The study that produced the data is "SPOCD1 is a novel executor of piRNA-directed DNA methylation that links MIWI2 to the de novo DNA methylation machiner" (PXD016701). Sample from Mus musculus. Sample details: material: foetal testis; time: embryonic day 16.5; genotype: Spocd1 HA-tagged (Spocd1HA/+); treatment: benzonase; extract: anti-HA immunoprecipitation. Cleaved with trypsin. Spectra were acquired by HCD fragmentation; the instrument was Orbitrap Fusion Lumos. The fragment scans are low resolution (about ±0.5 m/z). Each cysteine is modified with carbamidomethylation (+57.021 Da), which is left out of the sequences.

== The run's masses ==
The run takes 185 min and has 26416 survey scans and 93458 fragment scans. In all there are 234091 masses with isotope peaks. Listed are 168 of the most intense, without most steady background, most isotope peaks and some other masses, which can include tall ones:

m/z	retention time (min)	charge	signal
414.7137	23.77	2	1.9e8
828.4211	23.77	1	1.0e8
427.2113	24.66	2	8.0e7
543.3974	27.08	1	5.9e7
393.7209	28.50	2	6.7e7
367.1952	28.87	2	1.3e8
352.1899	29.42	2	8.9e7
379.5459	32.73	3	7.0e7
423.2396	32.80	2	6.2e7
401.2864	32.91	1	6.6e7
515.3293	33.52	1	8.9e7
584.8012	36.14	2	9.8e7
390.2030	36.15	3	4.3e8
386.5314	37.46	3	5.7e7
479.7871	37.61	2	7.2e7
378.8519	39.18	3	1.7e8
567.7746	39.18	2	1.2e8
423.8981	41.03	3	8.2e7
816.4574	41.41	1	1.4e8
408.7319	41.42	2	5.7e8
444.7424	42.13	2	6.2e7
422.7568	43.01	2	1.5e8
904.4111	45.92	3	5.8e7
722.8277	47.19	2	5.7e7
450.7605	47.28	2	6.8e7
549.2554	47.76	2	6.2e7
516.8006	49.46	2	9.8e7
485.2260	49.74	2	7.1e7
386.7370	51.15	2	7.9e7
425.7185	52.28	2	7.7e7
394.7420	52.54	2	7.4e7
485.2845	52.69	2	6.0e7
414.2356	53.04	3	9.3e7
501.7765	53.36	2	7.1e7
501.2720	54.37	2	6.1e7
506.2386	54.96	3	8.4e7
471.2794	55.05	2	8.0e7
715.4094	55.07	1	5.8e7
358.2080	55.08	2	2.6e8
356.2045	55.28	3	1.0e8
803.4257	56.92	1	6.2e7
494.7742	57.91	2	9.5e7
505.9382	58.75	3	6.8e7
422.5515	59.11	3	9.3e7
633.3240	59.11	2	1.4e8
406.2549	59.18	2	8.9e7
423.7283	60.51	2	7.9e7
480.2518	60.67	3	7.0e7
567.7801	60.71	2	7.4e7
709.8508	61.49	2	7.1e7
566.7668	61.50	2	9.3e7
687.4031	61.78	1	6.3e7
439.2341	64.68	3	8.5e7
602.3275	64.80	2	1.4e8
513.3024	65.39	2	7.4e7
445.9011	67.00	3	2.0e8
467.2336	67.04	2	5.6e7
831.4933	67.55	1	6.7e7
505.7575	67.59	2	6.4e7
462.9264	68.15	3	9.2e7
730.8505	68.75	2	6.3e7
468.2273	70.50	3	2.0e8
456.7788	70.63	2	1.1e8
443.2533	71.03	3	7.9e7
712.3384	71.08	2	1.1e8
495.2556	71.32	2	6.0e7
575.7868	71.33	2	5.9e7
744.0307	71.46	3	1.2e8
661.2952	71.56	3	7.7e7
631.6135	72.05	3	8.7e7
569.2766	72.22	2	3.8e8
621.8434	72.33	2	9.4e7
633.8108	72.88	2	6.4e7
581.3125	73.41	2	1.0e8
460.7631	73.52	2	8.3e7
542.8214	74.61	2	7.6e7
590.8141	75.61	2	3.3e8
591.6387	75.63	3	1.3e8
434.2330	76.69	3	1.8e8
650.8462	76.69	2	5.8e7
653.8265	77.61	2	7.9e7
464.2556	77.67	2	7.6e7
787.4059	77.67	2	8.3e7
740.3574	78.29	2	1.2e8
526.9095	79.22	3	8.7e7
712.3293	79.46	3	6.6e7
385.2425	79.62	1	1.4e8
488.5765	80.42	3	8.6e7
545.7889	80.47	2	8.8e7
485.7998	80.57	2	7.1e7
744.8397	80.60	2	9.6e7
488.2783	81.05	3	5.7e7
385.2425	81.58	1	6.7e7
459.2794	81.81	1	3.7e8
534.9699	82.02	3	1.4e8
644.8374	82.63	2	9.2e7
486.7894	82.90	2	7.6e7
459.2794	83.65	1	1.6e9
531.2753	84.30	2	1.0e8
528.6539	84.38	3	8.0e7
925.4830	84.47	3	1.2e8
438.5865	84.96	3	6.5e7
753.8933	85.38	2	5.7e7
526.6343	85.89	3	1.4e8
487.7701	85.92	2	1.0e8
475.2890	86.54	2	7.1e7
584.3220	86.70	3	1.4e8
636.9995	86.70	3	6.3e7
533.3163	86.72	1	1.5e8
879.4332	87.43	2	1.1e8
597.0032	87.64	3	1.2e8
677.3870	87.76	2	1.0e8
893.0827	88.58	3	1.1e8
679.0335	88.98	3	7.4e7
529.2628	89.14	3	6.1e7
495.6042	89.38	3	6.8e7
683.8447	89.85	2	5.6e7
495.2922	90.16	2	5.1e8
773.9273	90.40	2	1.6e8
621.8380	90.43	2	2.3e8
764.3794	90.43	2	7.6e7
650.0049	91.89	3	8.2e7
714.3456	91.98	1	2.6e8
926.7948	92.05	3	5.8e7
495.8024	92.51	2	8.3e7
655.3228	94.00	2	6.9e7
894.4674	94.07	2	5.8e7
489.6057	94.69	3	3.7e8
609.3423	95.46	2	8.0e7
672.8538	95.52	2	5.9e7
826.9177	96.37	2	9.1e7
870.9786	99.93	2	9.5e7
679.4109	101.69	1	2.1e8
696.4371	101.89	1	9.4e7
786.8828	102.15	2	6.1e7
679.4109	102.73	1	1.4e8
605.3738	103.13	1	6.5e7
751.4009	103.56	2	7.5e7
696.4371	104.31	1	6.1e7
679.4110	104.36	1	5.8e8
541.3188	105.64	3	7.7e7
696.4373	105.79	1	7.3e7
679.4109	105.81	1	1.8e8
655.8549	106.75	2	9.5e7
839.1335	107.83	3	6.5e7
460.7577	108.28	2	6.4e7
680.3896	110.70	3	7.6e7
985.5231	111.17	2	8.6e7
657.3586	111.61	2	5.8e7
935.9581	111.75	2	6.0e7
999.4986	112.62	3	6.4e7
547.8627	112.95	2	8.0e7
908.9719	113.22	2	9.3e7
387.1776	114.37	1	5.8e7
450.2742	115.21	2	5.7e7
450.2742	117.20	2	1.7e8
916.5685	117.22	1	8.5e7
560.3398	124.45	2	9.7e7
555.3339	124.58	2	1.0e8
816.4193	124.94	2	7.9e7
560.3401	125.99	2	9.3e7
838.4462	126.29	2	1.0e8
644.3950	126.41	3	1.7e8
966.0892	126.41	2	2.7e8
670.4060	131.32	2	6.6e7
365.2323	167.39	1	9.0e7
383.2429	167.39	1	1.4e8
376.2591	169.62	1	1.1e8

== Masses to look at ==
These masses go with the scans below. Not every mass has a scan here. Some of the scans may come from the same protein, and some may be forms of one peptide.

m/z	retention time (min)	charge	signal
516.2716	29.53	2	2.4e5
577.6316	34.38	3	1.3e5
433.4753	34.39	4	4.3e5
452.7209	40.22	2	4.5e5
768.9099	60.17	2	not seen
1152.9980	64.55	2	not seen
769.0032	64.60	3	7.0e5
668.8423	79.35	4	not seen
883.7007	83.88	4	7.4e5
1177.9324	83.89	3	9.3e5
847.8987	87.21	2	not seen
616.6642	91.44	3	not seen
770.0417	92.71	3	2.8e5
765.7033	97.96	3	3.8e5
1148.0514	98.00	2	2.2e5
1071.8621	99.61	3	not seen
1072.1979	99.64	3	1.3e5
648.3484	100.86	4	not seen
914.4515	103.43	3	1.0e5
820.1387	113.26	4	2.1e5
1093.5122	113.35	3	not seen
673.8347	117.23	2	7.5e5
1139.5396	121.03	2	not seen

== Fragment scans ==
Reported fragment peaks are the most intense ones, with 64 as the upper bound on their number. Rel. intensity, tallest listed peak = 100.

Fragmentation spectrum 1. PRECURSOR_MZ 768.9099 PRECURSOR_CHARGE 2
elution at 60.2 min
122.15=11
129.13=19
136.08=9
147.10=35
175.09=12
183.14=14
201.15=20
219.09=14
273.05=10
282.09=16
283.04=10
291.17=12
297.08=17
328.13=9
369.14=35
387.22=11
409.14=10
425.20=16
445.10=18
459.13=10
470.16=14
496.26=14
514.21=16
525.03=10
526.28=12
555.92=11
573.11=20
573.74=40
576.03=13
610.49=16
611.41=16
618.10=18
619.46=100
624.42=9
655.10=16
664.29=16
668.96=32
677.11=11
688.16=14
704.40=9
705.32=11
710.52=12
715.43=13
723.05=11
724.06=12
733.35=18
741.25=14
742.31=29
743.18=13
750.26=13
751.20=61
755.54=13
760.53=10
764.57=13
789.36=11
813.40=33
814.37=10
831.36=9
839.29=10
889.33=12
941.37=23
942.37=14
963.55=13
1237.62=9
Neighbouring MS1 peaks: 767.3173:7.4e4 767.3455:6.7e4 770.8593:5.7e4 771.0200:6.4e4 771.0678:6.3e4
Ion assignments: 175.09 = y1 | 201.15 = b2 | 282.09 = b3-H2O | 369.14 = y3 | 470.16 = y4 | 619.46 = y12++ | 668.96 = y13++ | 742.31 = y7 | 743.18 = y7 13C | 813.40 = y8 | 814.37 = y8 13C | 941.37 = y9 | 942.37 = y9 13C | 1237.62 = y12
Assignment: LSVPAQQASGQTPPR (confidence 99%)
From: Isoform 2 of ETS-related transcription factor Elf-2 (Elf2, Q9JHC9-3) (or a close relative)

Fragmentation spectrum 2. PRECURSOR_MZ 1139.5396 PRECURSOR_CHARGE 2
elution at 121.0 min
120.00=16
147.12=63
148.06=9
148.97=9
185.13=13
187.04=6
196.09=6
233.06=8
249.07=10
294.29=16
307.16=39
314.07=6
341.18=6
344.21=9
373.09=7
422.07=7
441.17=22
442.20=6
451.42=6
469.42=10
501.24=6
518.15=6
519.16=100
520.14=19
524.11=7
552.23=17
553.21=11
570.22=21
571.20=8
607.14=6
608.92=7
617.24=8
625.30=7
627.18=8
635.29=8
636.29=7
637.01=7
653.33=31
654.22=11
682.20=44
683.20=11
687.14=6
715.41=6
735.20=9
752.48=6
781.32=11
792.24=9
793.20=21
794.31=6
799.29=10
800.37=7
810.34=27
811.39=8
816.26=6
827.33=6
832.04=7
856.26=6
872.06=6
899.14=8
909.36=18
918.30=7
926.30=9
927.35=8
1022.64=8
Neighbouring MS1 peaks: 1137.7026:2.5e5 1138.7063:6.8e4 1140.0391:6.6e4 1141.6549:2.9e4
Ion assignments: 120.00 = imm F | 147.12 = y1 | 307.16 = y2 | 422.07 = y3 | 441.17 = a4 | 501.24 = y4-H2O | 519.16 = y4 | 520.14 = y4 13C | 552.23 = b5-H2O | 570.22 = b5 | 571.20 = b5 13C | 653.33 = b6-H2O | 682.20 = y5 | 683.20 = y5 13C | 781.32 = b7-H2O | 792.24 = y6-H2O | 793.20 = y6-NH3 | 794.31 = y6-NH3 13C | 799.29 = b7 | 800.37 = b7 13C | 810.34 = y6 | 811.39 = y6 13C | 909.36 = y7 or b8-H2O
Assignment: (pyro)-QPIFTTQQEAELVQYPDCK (confidence 99%)
From: Homeobox protein Hox-D8 (Hoxd8, P23463)

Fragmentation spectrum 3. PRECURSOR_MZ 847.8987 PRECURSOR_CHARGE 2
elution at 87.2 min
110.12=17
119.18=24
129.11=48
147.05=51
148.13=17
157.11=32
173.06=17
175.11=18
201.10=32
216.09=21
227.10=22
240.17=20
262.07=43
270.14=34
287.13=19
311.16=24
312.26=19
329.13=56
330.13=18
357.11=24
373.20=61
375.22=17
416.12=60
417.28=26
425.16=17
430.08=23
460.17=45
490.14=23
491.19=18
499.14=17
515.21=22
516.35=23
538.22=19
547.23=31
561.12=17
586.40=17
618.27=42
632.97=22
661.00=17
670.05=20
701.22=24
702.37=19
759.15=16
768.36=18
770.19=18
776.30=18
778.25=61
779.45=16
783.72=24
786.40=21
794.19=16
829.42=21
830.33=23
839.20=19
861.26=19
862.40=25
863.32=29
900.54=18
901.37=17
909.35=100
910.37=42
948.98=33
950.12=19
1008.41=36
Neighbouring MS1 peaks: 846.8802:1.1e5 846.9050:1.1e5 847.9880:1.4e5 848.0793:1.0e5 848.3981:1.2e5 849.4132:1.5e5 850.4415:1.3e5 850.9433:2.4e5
Ion assignments: 129.11 = a2 | 147.05 = y1 | 157.11 = b2 | 270.14 = b3 | 357.11 = b4 | 373.20 = y3 | 460.17 = y4 | 538.22 = b6-H2O | 547.23 = y5 | 618.27 = y6 | 768.36 = b8-H2O | 778.25 = y7 | 786.40 = b8 | 909.35 = y8 | 910.37 = y8 13C | 1008.41 = y9
Assignment: GVLSQAMVMCASSPEK (confidence 99%)
From: Aminoacyl tRNA synthase complex-interacting multifunctional protein 1 (Aimp1, P31230)

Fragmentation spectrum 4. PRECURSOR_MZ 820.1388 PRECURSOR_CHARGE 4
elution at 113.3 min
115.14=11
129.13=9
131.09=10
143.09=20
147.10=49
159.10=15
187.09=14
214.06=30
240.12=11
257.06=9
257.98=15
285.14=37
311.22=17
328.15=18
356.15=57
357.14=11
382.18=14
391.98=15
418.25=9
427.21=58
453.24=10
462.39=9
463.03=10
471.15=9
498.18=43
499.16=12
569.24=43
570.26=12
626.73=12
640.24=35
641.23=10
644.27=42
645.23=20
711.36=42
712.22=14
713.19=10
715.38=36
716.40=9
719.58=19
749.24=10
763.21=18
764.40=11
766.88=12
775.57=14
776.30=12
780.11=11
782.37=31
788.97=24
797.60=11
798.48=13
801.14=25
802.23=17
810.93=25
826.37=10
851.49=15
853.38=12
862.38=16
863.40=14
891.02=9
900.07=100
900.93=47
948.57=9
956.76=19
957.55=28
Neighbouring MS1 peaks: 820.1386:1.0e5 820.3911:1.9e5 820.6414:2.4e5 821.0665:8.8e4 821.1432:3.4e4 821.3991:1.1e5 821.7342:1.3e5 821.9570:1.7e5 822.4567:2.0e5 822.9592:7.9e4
Ion assignments: 115.14 = a2 | 143.09 = b2 | 214.06 = b3 | 285.14 = b4 | 328.15 = a5 | 356.15 = b5 | 357.14 = b5 13C | 418.25 = y4 | 427.21 = b6 | 498.18 = b7 | 499.16 = b7 13C | 569.24 = b8 | 570.26 = b8 13C | 626.73 = b17++ | 640.24 = b9 | 641.23 = b9 13C | 644.27 = y6 | 645.23 = y6 13C | 711.36 = b10 | 712.22 = b10 13C | 715.38 = y7 | 716.40 = y7 13C | 782.37 = b11 | 788.97 = b20++ | 851.49 = y14++ | 853.38 = b12 | 862.38 = y8 | 900.07 = y15++
Assignment: AAAAAAAAAAAAAAGEAINPTYYDCHFAPEVSGR (confidence 99%)
From: Homeobox protein Hox-D8 (Hoxd8, P23463)

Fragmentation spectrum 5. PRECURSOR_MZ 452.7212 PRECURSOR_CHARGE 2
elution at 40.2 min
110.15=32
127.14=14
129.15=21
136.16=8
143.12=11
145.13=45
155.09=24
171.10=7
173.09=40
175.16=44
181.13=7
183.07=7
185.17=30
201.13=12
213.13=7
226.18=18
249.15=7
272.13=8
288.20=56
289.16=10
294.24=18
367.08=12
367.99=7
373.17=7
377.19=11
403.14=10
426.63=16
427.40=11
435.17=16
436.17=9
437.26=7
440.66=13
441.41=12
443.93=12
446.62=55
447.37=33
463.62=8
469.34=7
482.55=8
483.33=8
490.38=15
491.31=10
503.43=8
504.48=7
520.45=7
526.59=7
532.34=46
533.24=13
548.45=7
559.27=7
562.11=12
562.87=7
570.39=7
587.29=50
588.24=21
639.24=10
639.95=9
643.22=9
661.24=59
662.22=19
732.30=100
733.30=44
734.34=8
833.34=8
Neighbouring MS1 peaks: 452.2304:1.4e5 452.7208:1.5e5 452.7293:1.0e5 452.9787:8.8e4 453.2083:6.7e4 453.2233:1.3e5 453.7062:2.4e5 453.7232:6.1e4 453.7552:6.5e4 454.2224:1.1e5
Ion assignments: 145.13 = a2 | 155.09 = b2-H2O | 173.09 = b2 | 175.16 = y1 | 226.18 = b3-H2O | 288.20 = y2 | 373.17 = b4 | 403.14 = y3 | 443.93 = precursor-H2O++ | 532.34 = y4 | 533.24 = y4 13C | 661.24 = y5 | 662.22 = y5 13C | 732.30 = y6 | 733.30 = y6 13C | 833.34 = y7
Assignment: ATAEEDLR (confidence 99%)
From: Arf-GAP with GTPase, ANK repeat and PH domain-containing protein 1 (Agap1, Q8BXK8)

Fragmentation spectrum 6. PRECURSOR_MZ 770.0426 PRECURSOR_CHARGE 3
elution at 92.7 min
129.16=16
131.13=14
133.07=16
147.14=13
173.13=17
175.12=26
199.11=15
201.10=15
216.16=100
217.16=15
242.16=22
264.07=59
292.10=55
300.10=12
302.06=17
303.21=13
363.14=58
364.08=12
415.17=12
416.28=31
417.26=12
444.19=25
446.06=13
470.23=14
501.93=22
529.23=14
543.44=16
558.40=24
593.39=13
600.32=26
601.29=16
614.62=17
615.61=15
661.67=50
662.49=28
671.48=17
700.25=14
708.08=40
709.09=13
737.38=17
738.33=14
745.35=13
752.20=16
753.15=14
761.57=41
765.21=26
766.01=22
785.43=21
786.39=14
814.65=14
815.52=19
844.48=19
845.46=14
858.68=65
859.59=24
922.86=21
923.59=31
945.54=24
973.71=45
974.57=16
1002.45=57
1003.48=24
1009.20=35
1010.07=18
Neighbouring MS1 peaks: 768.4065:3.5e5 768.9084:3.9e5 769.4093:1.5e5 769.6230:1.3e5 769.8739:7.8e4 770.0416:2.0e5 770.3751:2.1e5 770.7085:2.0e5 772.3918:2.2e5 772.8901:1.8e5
Ion assignments: 133.07 = a1 | 175.12 = y1 | 264.07 = a2 | 292.10 = b2 | 303.21 = y2 | 363.14 = b3 | 364.08 = b3 13C | 416.28 = y3 | 501.93 = y9++ | 558.40 = y10++ | 600.32 = y5 | 671.48 = y6 | 708.08 = y13++ | 785.43 = y7 | 858.68 = y16++ | 945.54 = y8 | 973.71 = y18++ | 1002.45 = y9 | 1009.20 = y19++
Assignment: CMATESVDGELLGCNAAILKR (confidence 99%)
From: Histone-lysine N-methyltransferase EHMT2 (Ehmt2, Q9Z148)

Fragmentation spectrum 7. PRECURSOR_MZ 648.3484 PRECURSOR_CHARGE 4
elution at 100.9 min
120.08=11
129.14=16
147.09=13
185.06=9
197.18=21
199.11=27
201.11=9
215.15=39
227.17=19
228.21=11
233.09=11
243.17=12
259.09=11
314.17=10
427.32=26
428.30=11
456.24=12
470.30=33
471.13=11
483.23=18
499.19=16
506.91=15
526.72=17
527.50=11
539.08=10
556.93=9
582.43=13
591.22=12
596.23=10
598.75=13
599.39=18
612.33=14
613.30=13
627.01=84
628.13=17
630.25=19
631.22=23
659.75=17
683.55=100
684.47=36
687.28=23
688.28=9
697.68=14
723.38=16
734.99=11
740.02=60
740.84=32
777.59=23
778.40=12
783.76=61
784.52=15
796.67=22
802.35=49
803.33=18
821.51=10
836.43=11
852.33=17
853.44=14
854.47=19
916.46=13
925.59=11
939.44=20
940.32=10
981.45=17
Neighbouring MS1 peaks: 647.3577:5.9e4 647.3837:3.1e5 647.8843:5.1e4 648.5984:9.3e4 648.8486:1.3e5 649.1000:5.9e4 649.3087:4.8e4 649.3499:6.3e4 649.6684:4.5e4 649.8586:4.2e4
Ion assignments: nothing assigned
Assignment: no confident match

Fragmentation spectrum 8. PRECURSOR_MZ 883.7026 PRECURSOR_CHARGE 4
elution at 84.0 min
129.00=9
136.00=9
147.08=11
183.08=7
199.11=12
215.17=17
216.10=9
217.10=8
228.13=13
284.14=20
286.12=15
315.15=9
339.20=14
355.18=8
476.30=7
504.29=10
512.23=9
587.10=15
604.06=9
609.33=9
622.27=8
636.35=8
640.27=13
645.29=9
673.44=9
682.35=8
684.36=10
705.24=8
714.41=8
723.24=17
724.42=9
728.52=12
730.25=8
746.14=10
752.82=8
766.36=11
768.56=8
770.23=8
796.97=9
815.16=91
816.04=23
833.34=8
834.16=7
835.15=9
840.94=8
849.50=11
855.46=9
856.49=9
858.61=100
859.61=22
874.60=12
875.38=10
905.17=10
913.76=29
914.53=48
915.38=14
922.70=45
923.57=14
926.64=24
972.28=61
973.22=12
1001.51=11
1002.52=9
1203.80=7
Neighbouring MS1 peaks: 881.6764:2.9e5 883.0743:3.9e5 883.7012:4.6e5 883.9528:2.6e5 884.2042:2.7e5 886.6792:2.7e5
Ion assignments: 129.00 = y1-H2O | 147.08 = y1 | 183.08 = b2-H2O | 284.14 = b3-H2O | 512.23 = b5 | 622.27 = b6-H2O | 640.27 = b6 | 645.29 = y5 | 673.44 = y13++ | 766.36 = y15++ | 815.16 = y16++ | 855.46 = b8 | 858.61 = y17++ | 914.53 = y8 | 915.38 = y8 13C | 922.70 = y18++ | 972.28 = y19++ | 1001.51 = y9 | 1002.52 = y9 13C
Assignment: LSTPLQTNCTASESVVQSPSVATTASPATKEQIK (confidence 90%)
From: Aminoacyl tRNA synthase complex-interacting multifunctional protein 1 (Aimp1, P31230)

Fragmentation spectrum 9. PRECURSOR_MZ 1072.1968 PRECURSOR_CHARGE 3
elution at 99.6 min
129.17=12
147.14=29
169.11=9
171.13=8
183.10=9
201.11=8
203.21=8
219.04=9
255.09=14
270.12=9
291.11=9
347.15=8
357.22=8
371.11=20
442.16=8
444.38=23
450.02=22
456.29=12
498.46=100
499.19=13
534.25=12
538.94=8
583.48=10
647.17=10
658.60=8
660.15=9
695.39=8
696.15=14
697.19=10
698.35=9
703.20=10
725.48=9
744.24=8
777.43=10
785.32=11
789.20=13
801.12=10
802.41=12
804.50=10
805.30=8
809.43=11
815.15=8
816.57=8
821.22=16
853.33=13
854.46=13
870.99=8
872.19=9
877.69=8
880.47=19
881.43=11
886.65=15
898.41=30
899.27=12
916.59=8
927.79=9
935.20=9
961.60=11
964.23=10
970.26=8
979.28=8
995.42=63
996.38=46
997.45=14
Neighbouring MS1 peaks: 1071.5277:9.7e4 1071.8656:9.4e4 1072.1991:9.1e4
Ion assignments: 129.17 = a2 | 270.12 = b3 | 347.15 = y3 | 357.22 = b4 | 444.38 = y4 | 498.46 = y10++ | 703.20 = b7 | 802.41 = b8 | 898.41 = y9 | 899.27 = y9 13C | 916.59 = b9-NH3 | 995.42 = y10 | 996.38 = y10 13C
Assignment: GVLSQAM(ox)VMCASSPEKVEILAPPNGSVPGDR as its M+2 isotope (confidence 85%)
From: Aminoacyl tRNA synthase complex-interacting multifunctional protein 1 (Aimp1, P31230)

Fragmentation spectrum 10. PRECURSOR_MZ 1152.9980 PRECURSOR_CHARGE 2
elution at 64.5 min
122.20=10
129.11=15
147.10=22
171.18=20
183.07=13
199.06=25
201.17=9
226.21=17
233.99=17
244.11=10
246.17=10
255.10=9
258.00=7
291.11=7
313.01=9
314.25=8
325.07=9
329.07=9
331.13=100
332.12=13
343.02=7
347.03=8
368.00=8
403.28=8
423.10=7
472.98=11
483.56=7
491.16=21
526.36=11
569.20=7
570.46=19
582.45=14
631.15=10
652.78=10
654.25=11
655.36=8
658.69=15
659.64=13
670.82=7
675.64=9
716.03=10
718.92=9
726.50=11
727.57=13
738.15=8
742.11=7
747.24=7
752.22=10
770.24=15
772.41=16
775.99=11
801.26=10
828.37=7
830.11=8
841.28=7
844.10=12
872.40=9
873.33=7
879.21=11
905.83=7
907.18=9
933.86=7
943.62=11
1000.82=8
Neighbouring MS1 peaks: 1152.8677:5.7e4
Ion assignments: 233.99 = y2 | 313.01 = y3-H2O | 331.13 = y3 | 491.16 = y4 | 752.22 = b7-H2O | 770.24 = b7 | 841.28 = a8
Assignment: DGDPKKEVSGLEEDGAEGCPTN as its M+1 isotope (confidence 60%)
From: Homeobox protein Hox-D8 (Hoxd8, P23463), if the peptide is right

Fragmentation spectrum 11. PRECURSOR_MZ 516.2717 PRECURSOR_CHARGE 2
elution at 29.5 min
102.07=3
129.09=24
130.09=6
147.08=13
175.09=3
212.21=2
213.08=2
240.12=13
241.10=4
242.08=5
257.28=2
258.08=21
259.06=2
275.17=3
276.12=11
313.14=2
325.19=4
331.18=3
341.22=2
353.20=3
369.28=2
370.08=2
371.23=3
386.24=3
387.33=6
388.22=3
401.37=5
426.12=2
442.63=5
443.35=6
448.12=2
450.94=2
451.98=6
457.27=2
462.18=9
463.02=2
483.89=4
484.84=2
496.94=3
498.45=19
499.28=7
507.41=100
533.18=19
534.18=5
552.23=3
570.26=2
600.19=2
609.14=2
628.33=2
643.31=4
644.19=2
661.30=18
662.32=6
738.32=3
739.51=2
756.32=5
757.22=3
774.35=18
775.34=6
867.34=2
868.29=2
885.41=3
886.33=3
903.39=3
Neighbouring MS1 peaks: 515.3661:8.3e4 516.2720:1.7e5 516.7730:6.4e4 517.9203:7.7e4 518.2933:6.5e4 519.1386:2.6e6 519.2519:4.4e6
Ion assignments: 102.07 = a1 | 129.09 = y1-H2O | 147.08 = y1 | 240.12 = b2-H2O | 258.08 = b2 | 276.12 = y2 | 331.18 = y6++ | 353.20 = b3-H2O | 371.23 = b3 | 462.18 = y4 | 463.02 = y4 13C | 499.28 = b4 | 507.41 = precursor-H2O++ | 533.18 = y5 | 534.18 = y5 13C | 552.23 = b5-H2O | 570.26 = b5 | 643.31 = y6-H2O | 644.19 = y6-H2O 13C | 661.30 = y6 | 662.32 = y6 13C | 738.32 = b7-H2O | 739.51 = b7-H2O 13C | 756.32 = b7 | 757.22 = b7 13C | 774.35 = y7 | 775.34 = y7 13C | 867.34 = b8-H2O
Assignment: EQIKAGEEK (confidence 99%)
From: Aminoacyl tRNA synthase complex-interacting multifunctional protein 1 (Aimp1, P31230)

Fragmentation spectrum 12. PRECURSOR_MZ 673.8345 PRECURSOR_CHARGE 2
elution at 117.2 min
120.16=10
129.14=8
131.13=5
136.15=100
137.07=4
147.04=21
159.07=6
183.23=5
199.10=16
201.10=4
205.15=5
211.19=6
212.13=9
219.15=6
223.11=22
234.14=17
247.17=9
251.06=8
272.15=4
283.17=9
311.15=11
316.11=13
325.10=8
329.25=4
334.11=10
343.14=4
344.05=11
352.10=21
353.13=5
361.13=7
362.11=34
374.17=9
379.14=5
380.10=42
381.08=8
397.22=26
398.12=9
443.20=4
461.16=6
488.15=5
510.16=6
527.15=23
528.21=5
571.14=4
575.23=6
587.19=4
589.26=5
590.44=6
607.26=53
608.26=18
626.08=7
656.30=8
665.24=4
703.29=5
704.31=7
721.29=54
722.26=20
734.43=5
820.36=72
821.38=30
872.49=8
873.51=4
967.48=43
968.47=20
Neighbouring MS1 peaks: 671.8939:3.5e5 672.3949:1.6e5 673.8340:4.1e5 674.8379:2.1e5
Ion assignments: 120.16 = imm F | 129.14 = y1-H2O | 136.15 = imm Y | 147.04 = y1 | 199.10 = b2-H2O | 234.14 = y2 | 352.10 = a3 | 361.13 = y6++ | 362.11 = b3-H2O | 379.14 = y3-H2O | 380.10 = b3 | 381.08 = b3 13C | 397.22 = y3 | 398.12 = y3 13C | 527.15 = b4 | 528.21 = b4 13C | 589.26 = y5-H2O | 607.26 = y5 | 608.26 = y5 13C | 626.08 = b5 | 703.29 = y6-H2O | 704.31 = y6-NH3 | 721.29 = y6 | 820.36 = y7 | 821.38 = y7 13C | 967.48 = y8 | 968.47 = y8 13C
Assignment: (ac)-SSYFVNPLYSK (confidence 99%)
From: Homeobox protein Hox-D8 (Hoxd8, P23463)

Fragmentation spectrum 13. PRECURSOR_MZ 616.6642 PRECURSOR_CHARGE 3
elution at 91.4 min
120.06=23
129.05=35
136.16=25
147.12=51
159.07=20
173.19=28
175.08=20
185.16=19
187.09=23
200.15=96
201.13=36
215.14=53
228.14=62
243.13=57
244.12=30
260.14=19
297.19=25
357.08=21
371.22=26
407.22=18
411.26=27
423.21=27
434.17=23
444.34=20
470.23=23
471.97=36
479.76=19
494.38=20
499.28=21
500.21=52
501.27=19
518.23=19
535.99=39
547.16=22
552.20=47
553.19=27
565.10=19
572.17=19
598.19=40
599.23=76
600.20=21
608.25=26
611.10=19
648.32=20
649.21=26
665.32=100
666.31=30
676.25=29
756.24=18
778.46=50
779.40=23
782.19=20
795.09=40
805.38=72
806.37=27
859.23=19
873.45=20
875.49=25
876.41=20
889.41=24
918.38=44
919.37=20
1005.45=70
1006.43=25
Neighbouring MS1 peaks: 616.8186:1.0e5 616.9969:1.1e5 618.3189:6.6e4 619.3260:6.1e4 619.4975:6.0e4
Ion assignments: 129.05 = y1-H2O | 136.16 = imm Y | 147.12 = y1 | 215.14 = a2 | 243.13 = b2 | 260.14 = y2 | 371.22 = b3 | 423.21 = y3 | 471.97 = b9++ | 499.28 = b4 | 535.99 = b10++ or y14+++ | 552.20 = y4 | 648.32 = y5-NH3 | 665.32 = y5 | 666.31 = y5 13C | 756.24 = b7 | 778.46 = y6 | 779.40 = y6 13C | 795.09 = b14++
Assignment: LEQKGAEADQIIEYLK (confidence 99%)
From: Aminoacyl tRNA synthase complex-interacting multifunctional protein 1 (Aimp1, P31230)

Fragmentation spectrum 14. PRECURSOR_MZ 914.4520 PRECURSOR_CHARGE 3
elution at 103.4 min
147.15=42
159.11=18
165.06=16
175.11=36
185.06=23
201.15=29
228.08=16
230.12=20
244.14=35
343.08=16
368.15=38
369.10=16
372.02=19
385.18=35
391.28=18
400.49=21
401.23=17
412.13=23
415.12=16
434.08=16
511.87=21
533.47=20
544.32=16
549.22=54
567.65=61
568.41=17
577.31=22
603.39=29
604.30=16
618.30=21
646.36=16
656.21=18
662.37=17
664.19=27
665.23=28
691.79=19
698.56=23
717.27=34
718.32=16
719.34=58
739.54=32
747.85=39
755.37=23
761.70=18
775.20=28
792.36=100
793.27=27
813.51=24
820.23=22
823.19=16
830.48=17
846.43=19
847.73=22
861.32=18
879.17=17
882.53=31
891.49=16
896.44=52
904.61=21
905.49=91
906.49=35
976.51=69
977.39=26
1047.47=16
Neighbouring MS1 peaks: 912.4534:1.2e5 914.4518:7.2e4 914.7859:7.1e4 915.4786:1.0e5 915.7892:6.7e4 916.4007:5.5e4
Ion assignments: 175.11 = y1 | 185.06 = b2 | 385.18 = y3-NH3 | 412.13 = b7++ | 533.47 = b9++ | 549.22 = y4 | 664.19 = y5 | 717.27 = y13++ | 719.34 = b13++ | 747.85 = b14++ | 792.36 = y6 | 793.27 = y6 13C | 905.49 = y7 | 906.49 = y7 13C | 976.51 = y8 | 977.39 = y8 13C | 1047.47 = y9 or b9-H2O
Assignment: IANCNLHNQSVGEGISAAIQDFQVR (confidence 99%)
From: Bridge-like lipid transfer protein family member 1 (Bltp1, A2AAE1)

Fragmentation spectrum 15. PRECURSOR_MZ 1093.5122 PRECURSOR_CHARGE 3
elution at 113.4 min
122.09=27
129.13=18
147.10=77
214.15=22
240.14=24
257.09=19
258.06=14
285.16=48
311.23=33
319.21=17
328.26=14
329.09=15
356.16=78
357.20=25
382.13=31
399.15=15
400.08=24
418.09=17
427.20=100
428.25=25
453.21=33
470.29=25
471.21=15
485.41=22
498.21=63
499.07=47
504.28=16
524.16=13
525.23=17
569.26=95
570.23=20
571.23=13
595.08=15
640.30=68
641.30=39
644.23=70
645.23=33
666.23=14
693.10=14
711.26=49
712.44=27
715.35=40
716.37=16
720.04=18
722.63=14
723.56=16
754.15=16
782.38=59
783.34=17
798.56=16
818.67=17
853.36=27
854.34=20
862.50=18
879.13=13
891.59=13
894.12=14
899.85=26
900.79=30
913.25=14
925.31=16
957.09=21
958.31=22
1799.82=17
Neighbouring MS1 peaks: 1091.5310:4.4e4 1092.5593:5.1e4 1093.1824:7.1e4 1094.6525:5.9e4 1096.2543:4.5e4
Ion assignments: 257.09 = a4 | 285.16 = b4 | 319.21 = y3 | 356.16 = b5 | 357.20 = b5 13C | 399.15 = a6 | 418.09 = y4 | 427.20 = b6 | 428.25 = b6 13C | 498.21 = b7 | 569.26 = b8 | 570.23 = b8 13C | 640.30 = b9 | 644.23 = y6 | 645.23 = y6 13C | 711.26 = b10 | 712.44 = b10 13C | 715.35 = y7 | 716.37 = y7 13C | 782.38 = b11 | 783.34 = b11 13C | 853.36 = b12 | 862.50 = y8 | 899.85 = y15++
Assignment: AAAAAAAAAAAAAAGEAIN(deam)PTYYDCHFAPEVSGR (confidence 30%) or AAAAAAAAAAAAAAGEAINPTYYDCHFAPEVSGR as its M+1 isotope (confidence 30%)
Deamidation and a 13C precursor both add about 1 Da.
From: Homeobox protein Hox-D8 (Hoxd8, P23463), if the peptide is right

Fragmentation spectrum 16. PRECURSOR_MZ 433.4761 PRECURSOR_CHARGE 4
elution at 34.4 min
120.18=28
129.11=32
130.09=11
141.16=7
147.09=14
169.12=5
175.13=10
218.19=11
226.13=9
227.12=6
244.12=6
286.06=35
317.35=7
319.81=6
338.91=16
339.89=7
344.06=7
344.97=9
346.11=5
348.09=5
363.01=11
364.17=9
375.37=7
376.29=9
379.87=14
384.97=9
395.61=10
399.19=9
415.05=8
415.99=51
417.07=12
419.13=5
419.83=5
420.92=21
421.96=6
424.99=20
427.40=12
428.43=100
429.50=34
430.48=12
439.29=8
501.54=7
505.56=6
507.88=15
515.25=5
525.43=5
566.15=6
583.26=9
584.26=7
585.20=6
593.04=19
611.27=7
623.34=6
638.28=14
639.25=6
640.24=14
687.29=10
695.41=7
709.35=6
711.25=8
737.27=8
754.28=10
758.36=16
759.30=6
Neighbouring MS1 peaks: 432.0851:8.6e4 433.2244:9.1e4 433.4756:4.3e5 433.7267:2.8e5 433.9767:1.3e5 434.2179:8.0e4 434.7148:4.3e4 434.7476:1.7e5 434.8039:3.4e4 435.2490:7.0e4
Ion assignments: 120.18 = imm F | 129.11 = y1-H2O | 147.09 = y1 | 218.19 = y2 | 226.13 = b2-H2O | 244.12 = b2 | 286.06 = y8+++ | 379.87 = y7++ | 415.99 = y11+++ | 428.43 = y8++ | 583.26 = b5-H2O or y5-NH3 | 623.34 = y11++ | 687.29 = y6 | 711.25 = b6-H2O | 758.36 = y7 | 759.30 = y7 13C
Assignment: ENNKDKFPASRPEAK (confidence 99%)
From: Homeobox protein Hox-D8 (Hoxd8, P23463)

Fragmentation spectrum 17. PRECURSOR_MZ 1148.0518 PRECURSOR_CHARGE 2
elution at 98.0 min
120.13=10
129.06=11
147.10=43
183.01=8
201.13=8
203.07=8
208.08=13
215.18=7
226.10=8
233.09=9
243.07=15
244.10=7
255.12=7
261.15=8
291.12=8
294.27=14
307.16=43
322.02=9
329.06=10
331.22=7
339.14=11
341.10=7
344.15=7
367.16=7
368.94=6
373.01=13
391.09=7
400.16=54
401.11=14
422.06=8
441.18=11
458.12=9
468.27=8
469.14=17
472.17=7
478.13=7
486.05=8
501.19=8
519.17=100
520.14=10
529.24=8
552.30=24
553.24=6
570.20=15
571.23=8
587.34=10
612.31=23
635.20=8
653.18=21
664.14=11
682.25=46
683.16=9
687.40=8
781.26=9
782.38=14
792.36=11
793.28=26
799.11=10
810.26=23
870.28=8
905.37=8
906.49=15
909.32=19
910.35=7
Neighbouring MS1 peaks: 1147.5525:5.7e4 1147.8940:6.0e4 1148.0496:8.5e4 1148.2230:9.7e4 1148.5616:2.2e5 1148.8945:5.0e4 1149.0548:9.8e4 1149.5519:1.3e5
Compared with scan 2, this peptide measures about 17.02 Da heavier. Recurring here: scan 2's y1, y2, y3, y4, y5 and y6. Shifted by that mass: scan 2's b5 to 587.34.
Ion assignments: 120.13 = imm F | 129.06 = y1-H2O | 147.10 = y1 | 208.08 = b2-H2O | 226.10 = b2 | 307.16 = y2 | 339.14 = b3 | 422.06 = y3 | 468.27 = b4-H2O | 469.14 = b4-NH3 | 501.19 = y4-H2O | 519.17 = y4 | 520.14 = y4 13C | 570.20 = b5-NH3 | 587.34 = b5 | 682.25 = y5 | 683.16 = y5 13C | 793.28 = y6-NH3 | 810.26 = y6 | 905.37 = y15++ | 909.32 = y7 | 910.35 = y7 13C
Assignment: QPIFTTQQEAELVQYPDCK (confidence 99%)
From: Homeobox protein Hox-D8 (Hoxd8, P23463)

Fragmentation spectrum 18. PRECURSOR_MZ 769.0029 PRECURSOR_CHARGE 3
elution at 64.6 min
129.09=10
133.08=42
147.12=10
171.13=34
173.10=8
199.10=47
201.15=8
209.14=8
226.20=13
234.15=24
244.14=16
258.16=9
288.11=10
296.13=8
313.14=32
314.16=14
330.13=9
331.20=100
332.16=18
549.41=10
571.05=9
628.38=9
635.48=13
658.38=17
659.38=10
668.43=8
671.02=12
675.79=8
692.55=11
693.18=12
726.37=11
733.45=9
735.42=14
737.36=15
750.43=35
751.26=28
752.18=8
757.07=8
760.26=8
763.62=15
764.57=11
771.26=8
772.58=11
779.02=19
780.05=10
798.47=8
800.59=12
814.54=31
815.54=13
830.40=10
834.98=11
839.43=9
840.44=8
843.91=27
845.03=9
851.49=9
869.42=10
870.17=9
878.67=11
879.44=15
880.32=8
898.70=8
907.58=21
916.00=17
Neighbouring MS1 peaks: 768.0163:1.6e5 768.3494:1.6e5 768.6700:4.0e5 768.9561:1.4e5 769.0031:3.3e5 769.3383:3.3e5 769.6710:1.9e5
Ion assignments: 133.08 = y1 | 173.10 = b2 | 234.15 = y2 | 288.11 = b3 | 313.14 = y3-H2O | 331.20 = y3 | 628.38 = b12++ | 693.18 = b13++ | 750.43 = b14++ | 779.02 = b15++ | 814.54 = b16++ | 851.49 = b8-H2O | 869.42 = b8 | 898.70 = b18-H2O++ | 907.58 = b18++
Assignment: DGDPKKEVSGLEEDGAEGCPTN as its M+1 isotope (confidence 99%)
From: Homeobox protein Hox-D8 (Hoxd8, P23463)

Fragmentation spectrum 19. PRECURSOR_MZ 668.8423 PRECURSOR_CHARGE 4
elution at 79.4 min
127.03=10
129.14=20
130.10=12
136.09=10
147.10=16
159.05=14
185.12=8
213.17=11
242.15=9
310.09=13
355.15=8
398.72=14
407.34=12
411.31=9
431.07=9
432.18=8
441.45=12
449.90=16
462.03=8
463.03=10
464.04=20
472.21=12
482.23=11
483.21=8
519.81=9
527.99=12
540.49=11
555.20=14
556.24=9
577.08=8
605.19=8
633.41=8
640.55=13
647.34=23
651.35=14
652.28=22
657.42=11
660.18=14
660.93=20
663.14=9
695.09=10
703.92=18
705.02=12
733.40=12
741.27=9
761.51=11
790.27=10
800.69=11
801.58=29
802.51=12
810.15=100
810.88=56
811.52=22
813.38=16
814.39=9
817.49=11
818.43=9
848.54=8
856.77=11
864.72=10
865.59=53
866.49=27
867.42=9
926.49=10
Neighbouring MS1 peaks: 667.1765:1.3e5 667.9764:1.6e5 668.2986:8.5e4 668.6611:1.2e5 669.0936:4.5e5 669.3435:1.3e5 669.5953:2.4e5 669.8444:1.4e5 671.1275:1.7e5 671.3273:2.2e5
Ion assignments: 129.14 = b2++ or y1-H2O | 136.09 = imm Y | 147.10 = y1 | 159.05 = imm W | 310.09 = y2 | 407.34 = b6++ | 411.31 = y3 | 482.23 = y4 | 647.34 = y11++ | 703.92 = y12++ | 741.27 = y6 | 761.51 = y13++ | 810.15 = y14++ | 813.38 = b6 | 814.39 = b6 13C | 926.49 = b7
Assignment: KKIWEQIQPDLHTNAECVATYK (confidence 99%)
From: Aminoacyl tRNA synthase complex-interacting multifunctional protein 1 (Aimp1, P31230)

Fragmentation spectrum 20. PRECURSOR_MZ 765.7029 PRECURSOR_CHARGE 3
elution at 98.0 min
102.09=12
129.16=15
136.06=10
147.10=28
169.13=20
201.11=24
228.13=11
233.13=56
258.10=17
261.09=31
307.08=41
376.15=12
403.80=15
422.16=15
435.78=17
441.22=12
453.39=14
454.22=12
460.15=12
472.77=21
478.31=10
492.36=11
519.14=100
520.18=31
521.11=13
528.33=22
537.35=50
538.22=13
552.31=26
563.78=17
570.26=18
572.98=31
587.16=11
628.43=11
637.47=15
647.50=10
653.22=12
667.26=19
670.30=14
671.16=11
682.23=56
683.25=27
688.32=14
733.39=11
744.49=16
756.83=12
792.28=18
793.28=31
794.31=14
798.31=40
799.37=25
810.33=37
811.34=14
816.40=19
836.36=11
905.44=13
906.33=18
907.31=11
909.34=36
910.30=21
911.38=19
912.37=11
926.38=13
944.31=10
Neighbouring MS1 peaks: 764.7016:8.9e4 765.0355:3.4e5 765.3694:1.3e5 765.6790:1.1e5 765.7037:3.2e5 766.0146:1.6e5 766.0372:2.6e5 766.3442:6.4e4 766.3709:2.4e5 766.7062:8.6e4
The same neutral mass as scan 17, at another charge and at about the same time. The peaks in common include scan 17's y1, y2, y3, y4, y5, y6, y7 and y15++.
Ion assignments: 136.06 = imm Y | 147.10 = y1 | 307.08 = y2 | 422.16 = y3 | 519.14 = y4 | 520.18 = y4 13C | 528.33 = b9-H2O++ | 537.35 = b9++ | 570.26 = b5-NH3 | 572.98 = b10++ | 628.43 = b11-H2O++ | 637.47 = b11++ | 670.30 = b6-H2O | 682.23 = y5 | 683.25 = y5 13C | 688.32 = b6 | 792.28 = y6-H2O | 793.28 = y6-NH3 | 794.31 = y6-NH3 13C | 798.31 = b14-H2O++ or b7-H2O | 810.33 = y6 | 811.34 = y6 13C | 816.40 = b7 | 905.44 = y15++ | 909.34 = y7 | 910.30 = y7 13C | 926.38 = b8-H2O
Assignment: QPIFTTQQEAELVQYPDCK (confidence 99%)
From: Homeobox protein Hox-D8 (Hoxd8, P23463)

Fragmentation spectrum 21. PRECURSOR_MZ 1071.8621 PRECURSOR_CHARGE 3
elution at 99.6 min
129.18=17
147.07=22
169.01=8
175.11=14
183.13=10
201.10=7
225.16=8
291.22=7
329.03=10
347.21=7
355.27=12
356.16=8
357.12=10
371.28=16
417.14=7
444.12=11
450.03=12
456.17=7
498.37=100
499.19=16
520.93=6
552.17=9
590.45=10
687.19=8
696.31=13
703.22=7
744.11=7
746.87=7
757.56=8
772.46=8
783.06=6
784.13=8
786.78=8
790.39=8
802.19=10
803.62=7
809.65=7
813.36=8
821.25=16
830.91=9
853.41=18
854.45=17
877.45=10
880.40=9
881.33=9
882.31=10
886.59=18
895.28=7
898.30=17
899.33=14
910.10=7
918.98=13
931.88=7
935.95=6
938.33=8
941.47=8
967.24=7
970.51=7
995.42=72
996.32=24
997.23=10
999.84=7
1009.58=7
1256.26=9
Ion assignments: 175.11 = y1 | 329.03 = y3-H2O | 347.21 = y3 | 357.12 = b4 | 444.12 = y4 | 498.37 = y10++ | 590.45 = y12++ | 687.19 = y7 | 703.22 = b7 | 783.06 = b15++ | 802.19 = b8 | 881.33 = y9-NH3 | 886.59 = y25+++ | 898.30 = y9 | 910.10 = y26+++ | 995.42 = y10 | 996.32 = y10 13C
Assignment: GVLSQAM(ox)VMCASSPEKVEILAPPNGSVPGDR as its M+1 isotope (confidence 80%) or GVLSQAMVM(ox)CASSPEKVEILAPPNGSVPGDR as its M+1 isotope (confidence 5%)
Positional isomers that this scan does not fully resolve.
From: Aminoacyl tRNA synthase complex-interacting multifunctional protein 1 (Aimp1, P31230)

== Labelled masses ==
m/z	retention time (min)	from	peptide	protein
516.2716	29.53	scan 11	EQIKAGEEK	Aimp1
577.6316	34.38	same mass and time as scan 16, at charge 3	ENNKDKFPASRPEAK	Hoxd8
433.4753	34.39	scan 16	ENNKDKFPASRPEAK	Hoxd8
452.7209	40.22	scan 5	ATAEEDLR	Agap1
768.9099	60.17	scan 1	LSVPAQQASGQTPPR	Elf2 (or a close relative)
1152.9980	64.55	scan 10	DGDPKKEVSGLEEDGAEGCPTN as its M+1 isotope (uncertain)	Hoxd8, if the peptide is right
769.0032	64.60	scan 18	DGDPKKEVSGLEEDGAEGCPTN as its M+1 isotope	Hoxd8
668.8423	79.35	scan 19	KKIWEQIQPDLHTNAECVATYK	Aimp1
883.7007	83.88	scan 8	LSTPLQTNCTASESVVQSPSVATTASPATKEQIK	Aimp1
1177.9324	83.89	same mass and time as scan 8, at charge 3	LSTPLQTNCTASESVVQSPSVATTASPATKEQIK	Aimp1
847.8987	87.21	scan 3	GVLSQAMVMCASSPEK	Aimp1
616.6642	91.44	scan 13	LEQKGAEADQIIEYLK	Aimp1
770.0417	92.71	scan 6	CMATESVDGELLGCNAAILKR	Ehmt2
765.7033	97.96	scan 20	QPIFTTQQEAELVQYPDCK	Hoxd8
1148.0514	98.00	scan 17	QPIFTTQQEAELVQYPDCK	Hoxd8
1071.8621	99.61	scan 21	GVLSQAM(ox)VMCASSPEKVEILAPPNGSVPGDR as its M+1 isotope (site uncertain)	Aimp1
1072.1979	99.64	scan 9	GVLSQAM(ox)VMCASSPEKVEILAPPNGSVPGDR as its M+2 isotope	Aimp1
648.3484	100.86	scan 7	unknown	-
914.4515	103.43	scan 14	IANCNLHNQSVGEGISAAIQDFQVR	Bltp1
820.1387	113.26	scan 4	AAAAAAAAAAAAAAGEAINPTYYDCHFAPEVSGR	Hoxd8
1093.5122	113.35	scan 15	AAAAAAAAAAAAAAGEAIN(deam)PTYYDCHFAPEVSGR (only a guess)	Hoxd8, if the peptide is right
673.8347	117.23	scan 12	(ac)-SSYFVNPLYSK	Hoxd8
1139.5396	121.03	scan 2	(pyro)-QPIFTTQQEAELVQYPDCK	Hoxd8

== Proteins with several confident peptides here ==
- Scans 2, 4, 12, 16, 17, 18 and 20: 5 peptides of Homeobox protein Hox-D8 (Hoxd8, P23463). These scans cover residues 2-12, 15-48, 143-161 and 253-289 of its 289 residues. Scans 10 and 15 may belong here too.
- Scans 3, 8, 9, 11, 13, 19 and 21: 6 peptides of Aminoacyl tRNA synthase complex-interacting multifunctional protein 1 (Aimp1, P31230). These scans cover residues 11-26, 82-120, 218-248 and 266-287 of its 310 residues.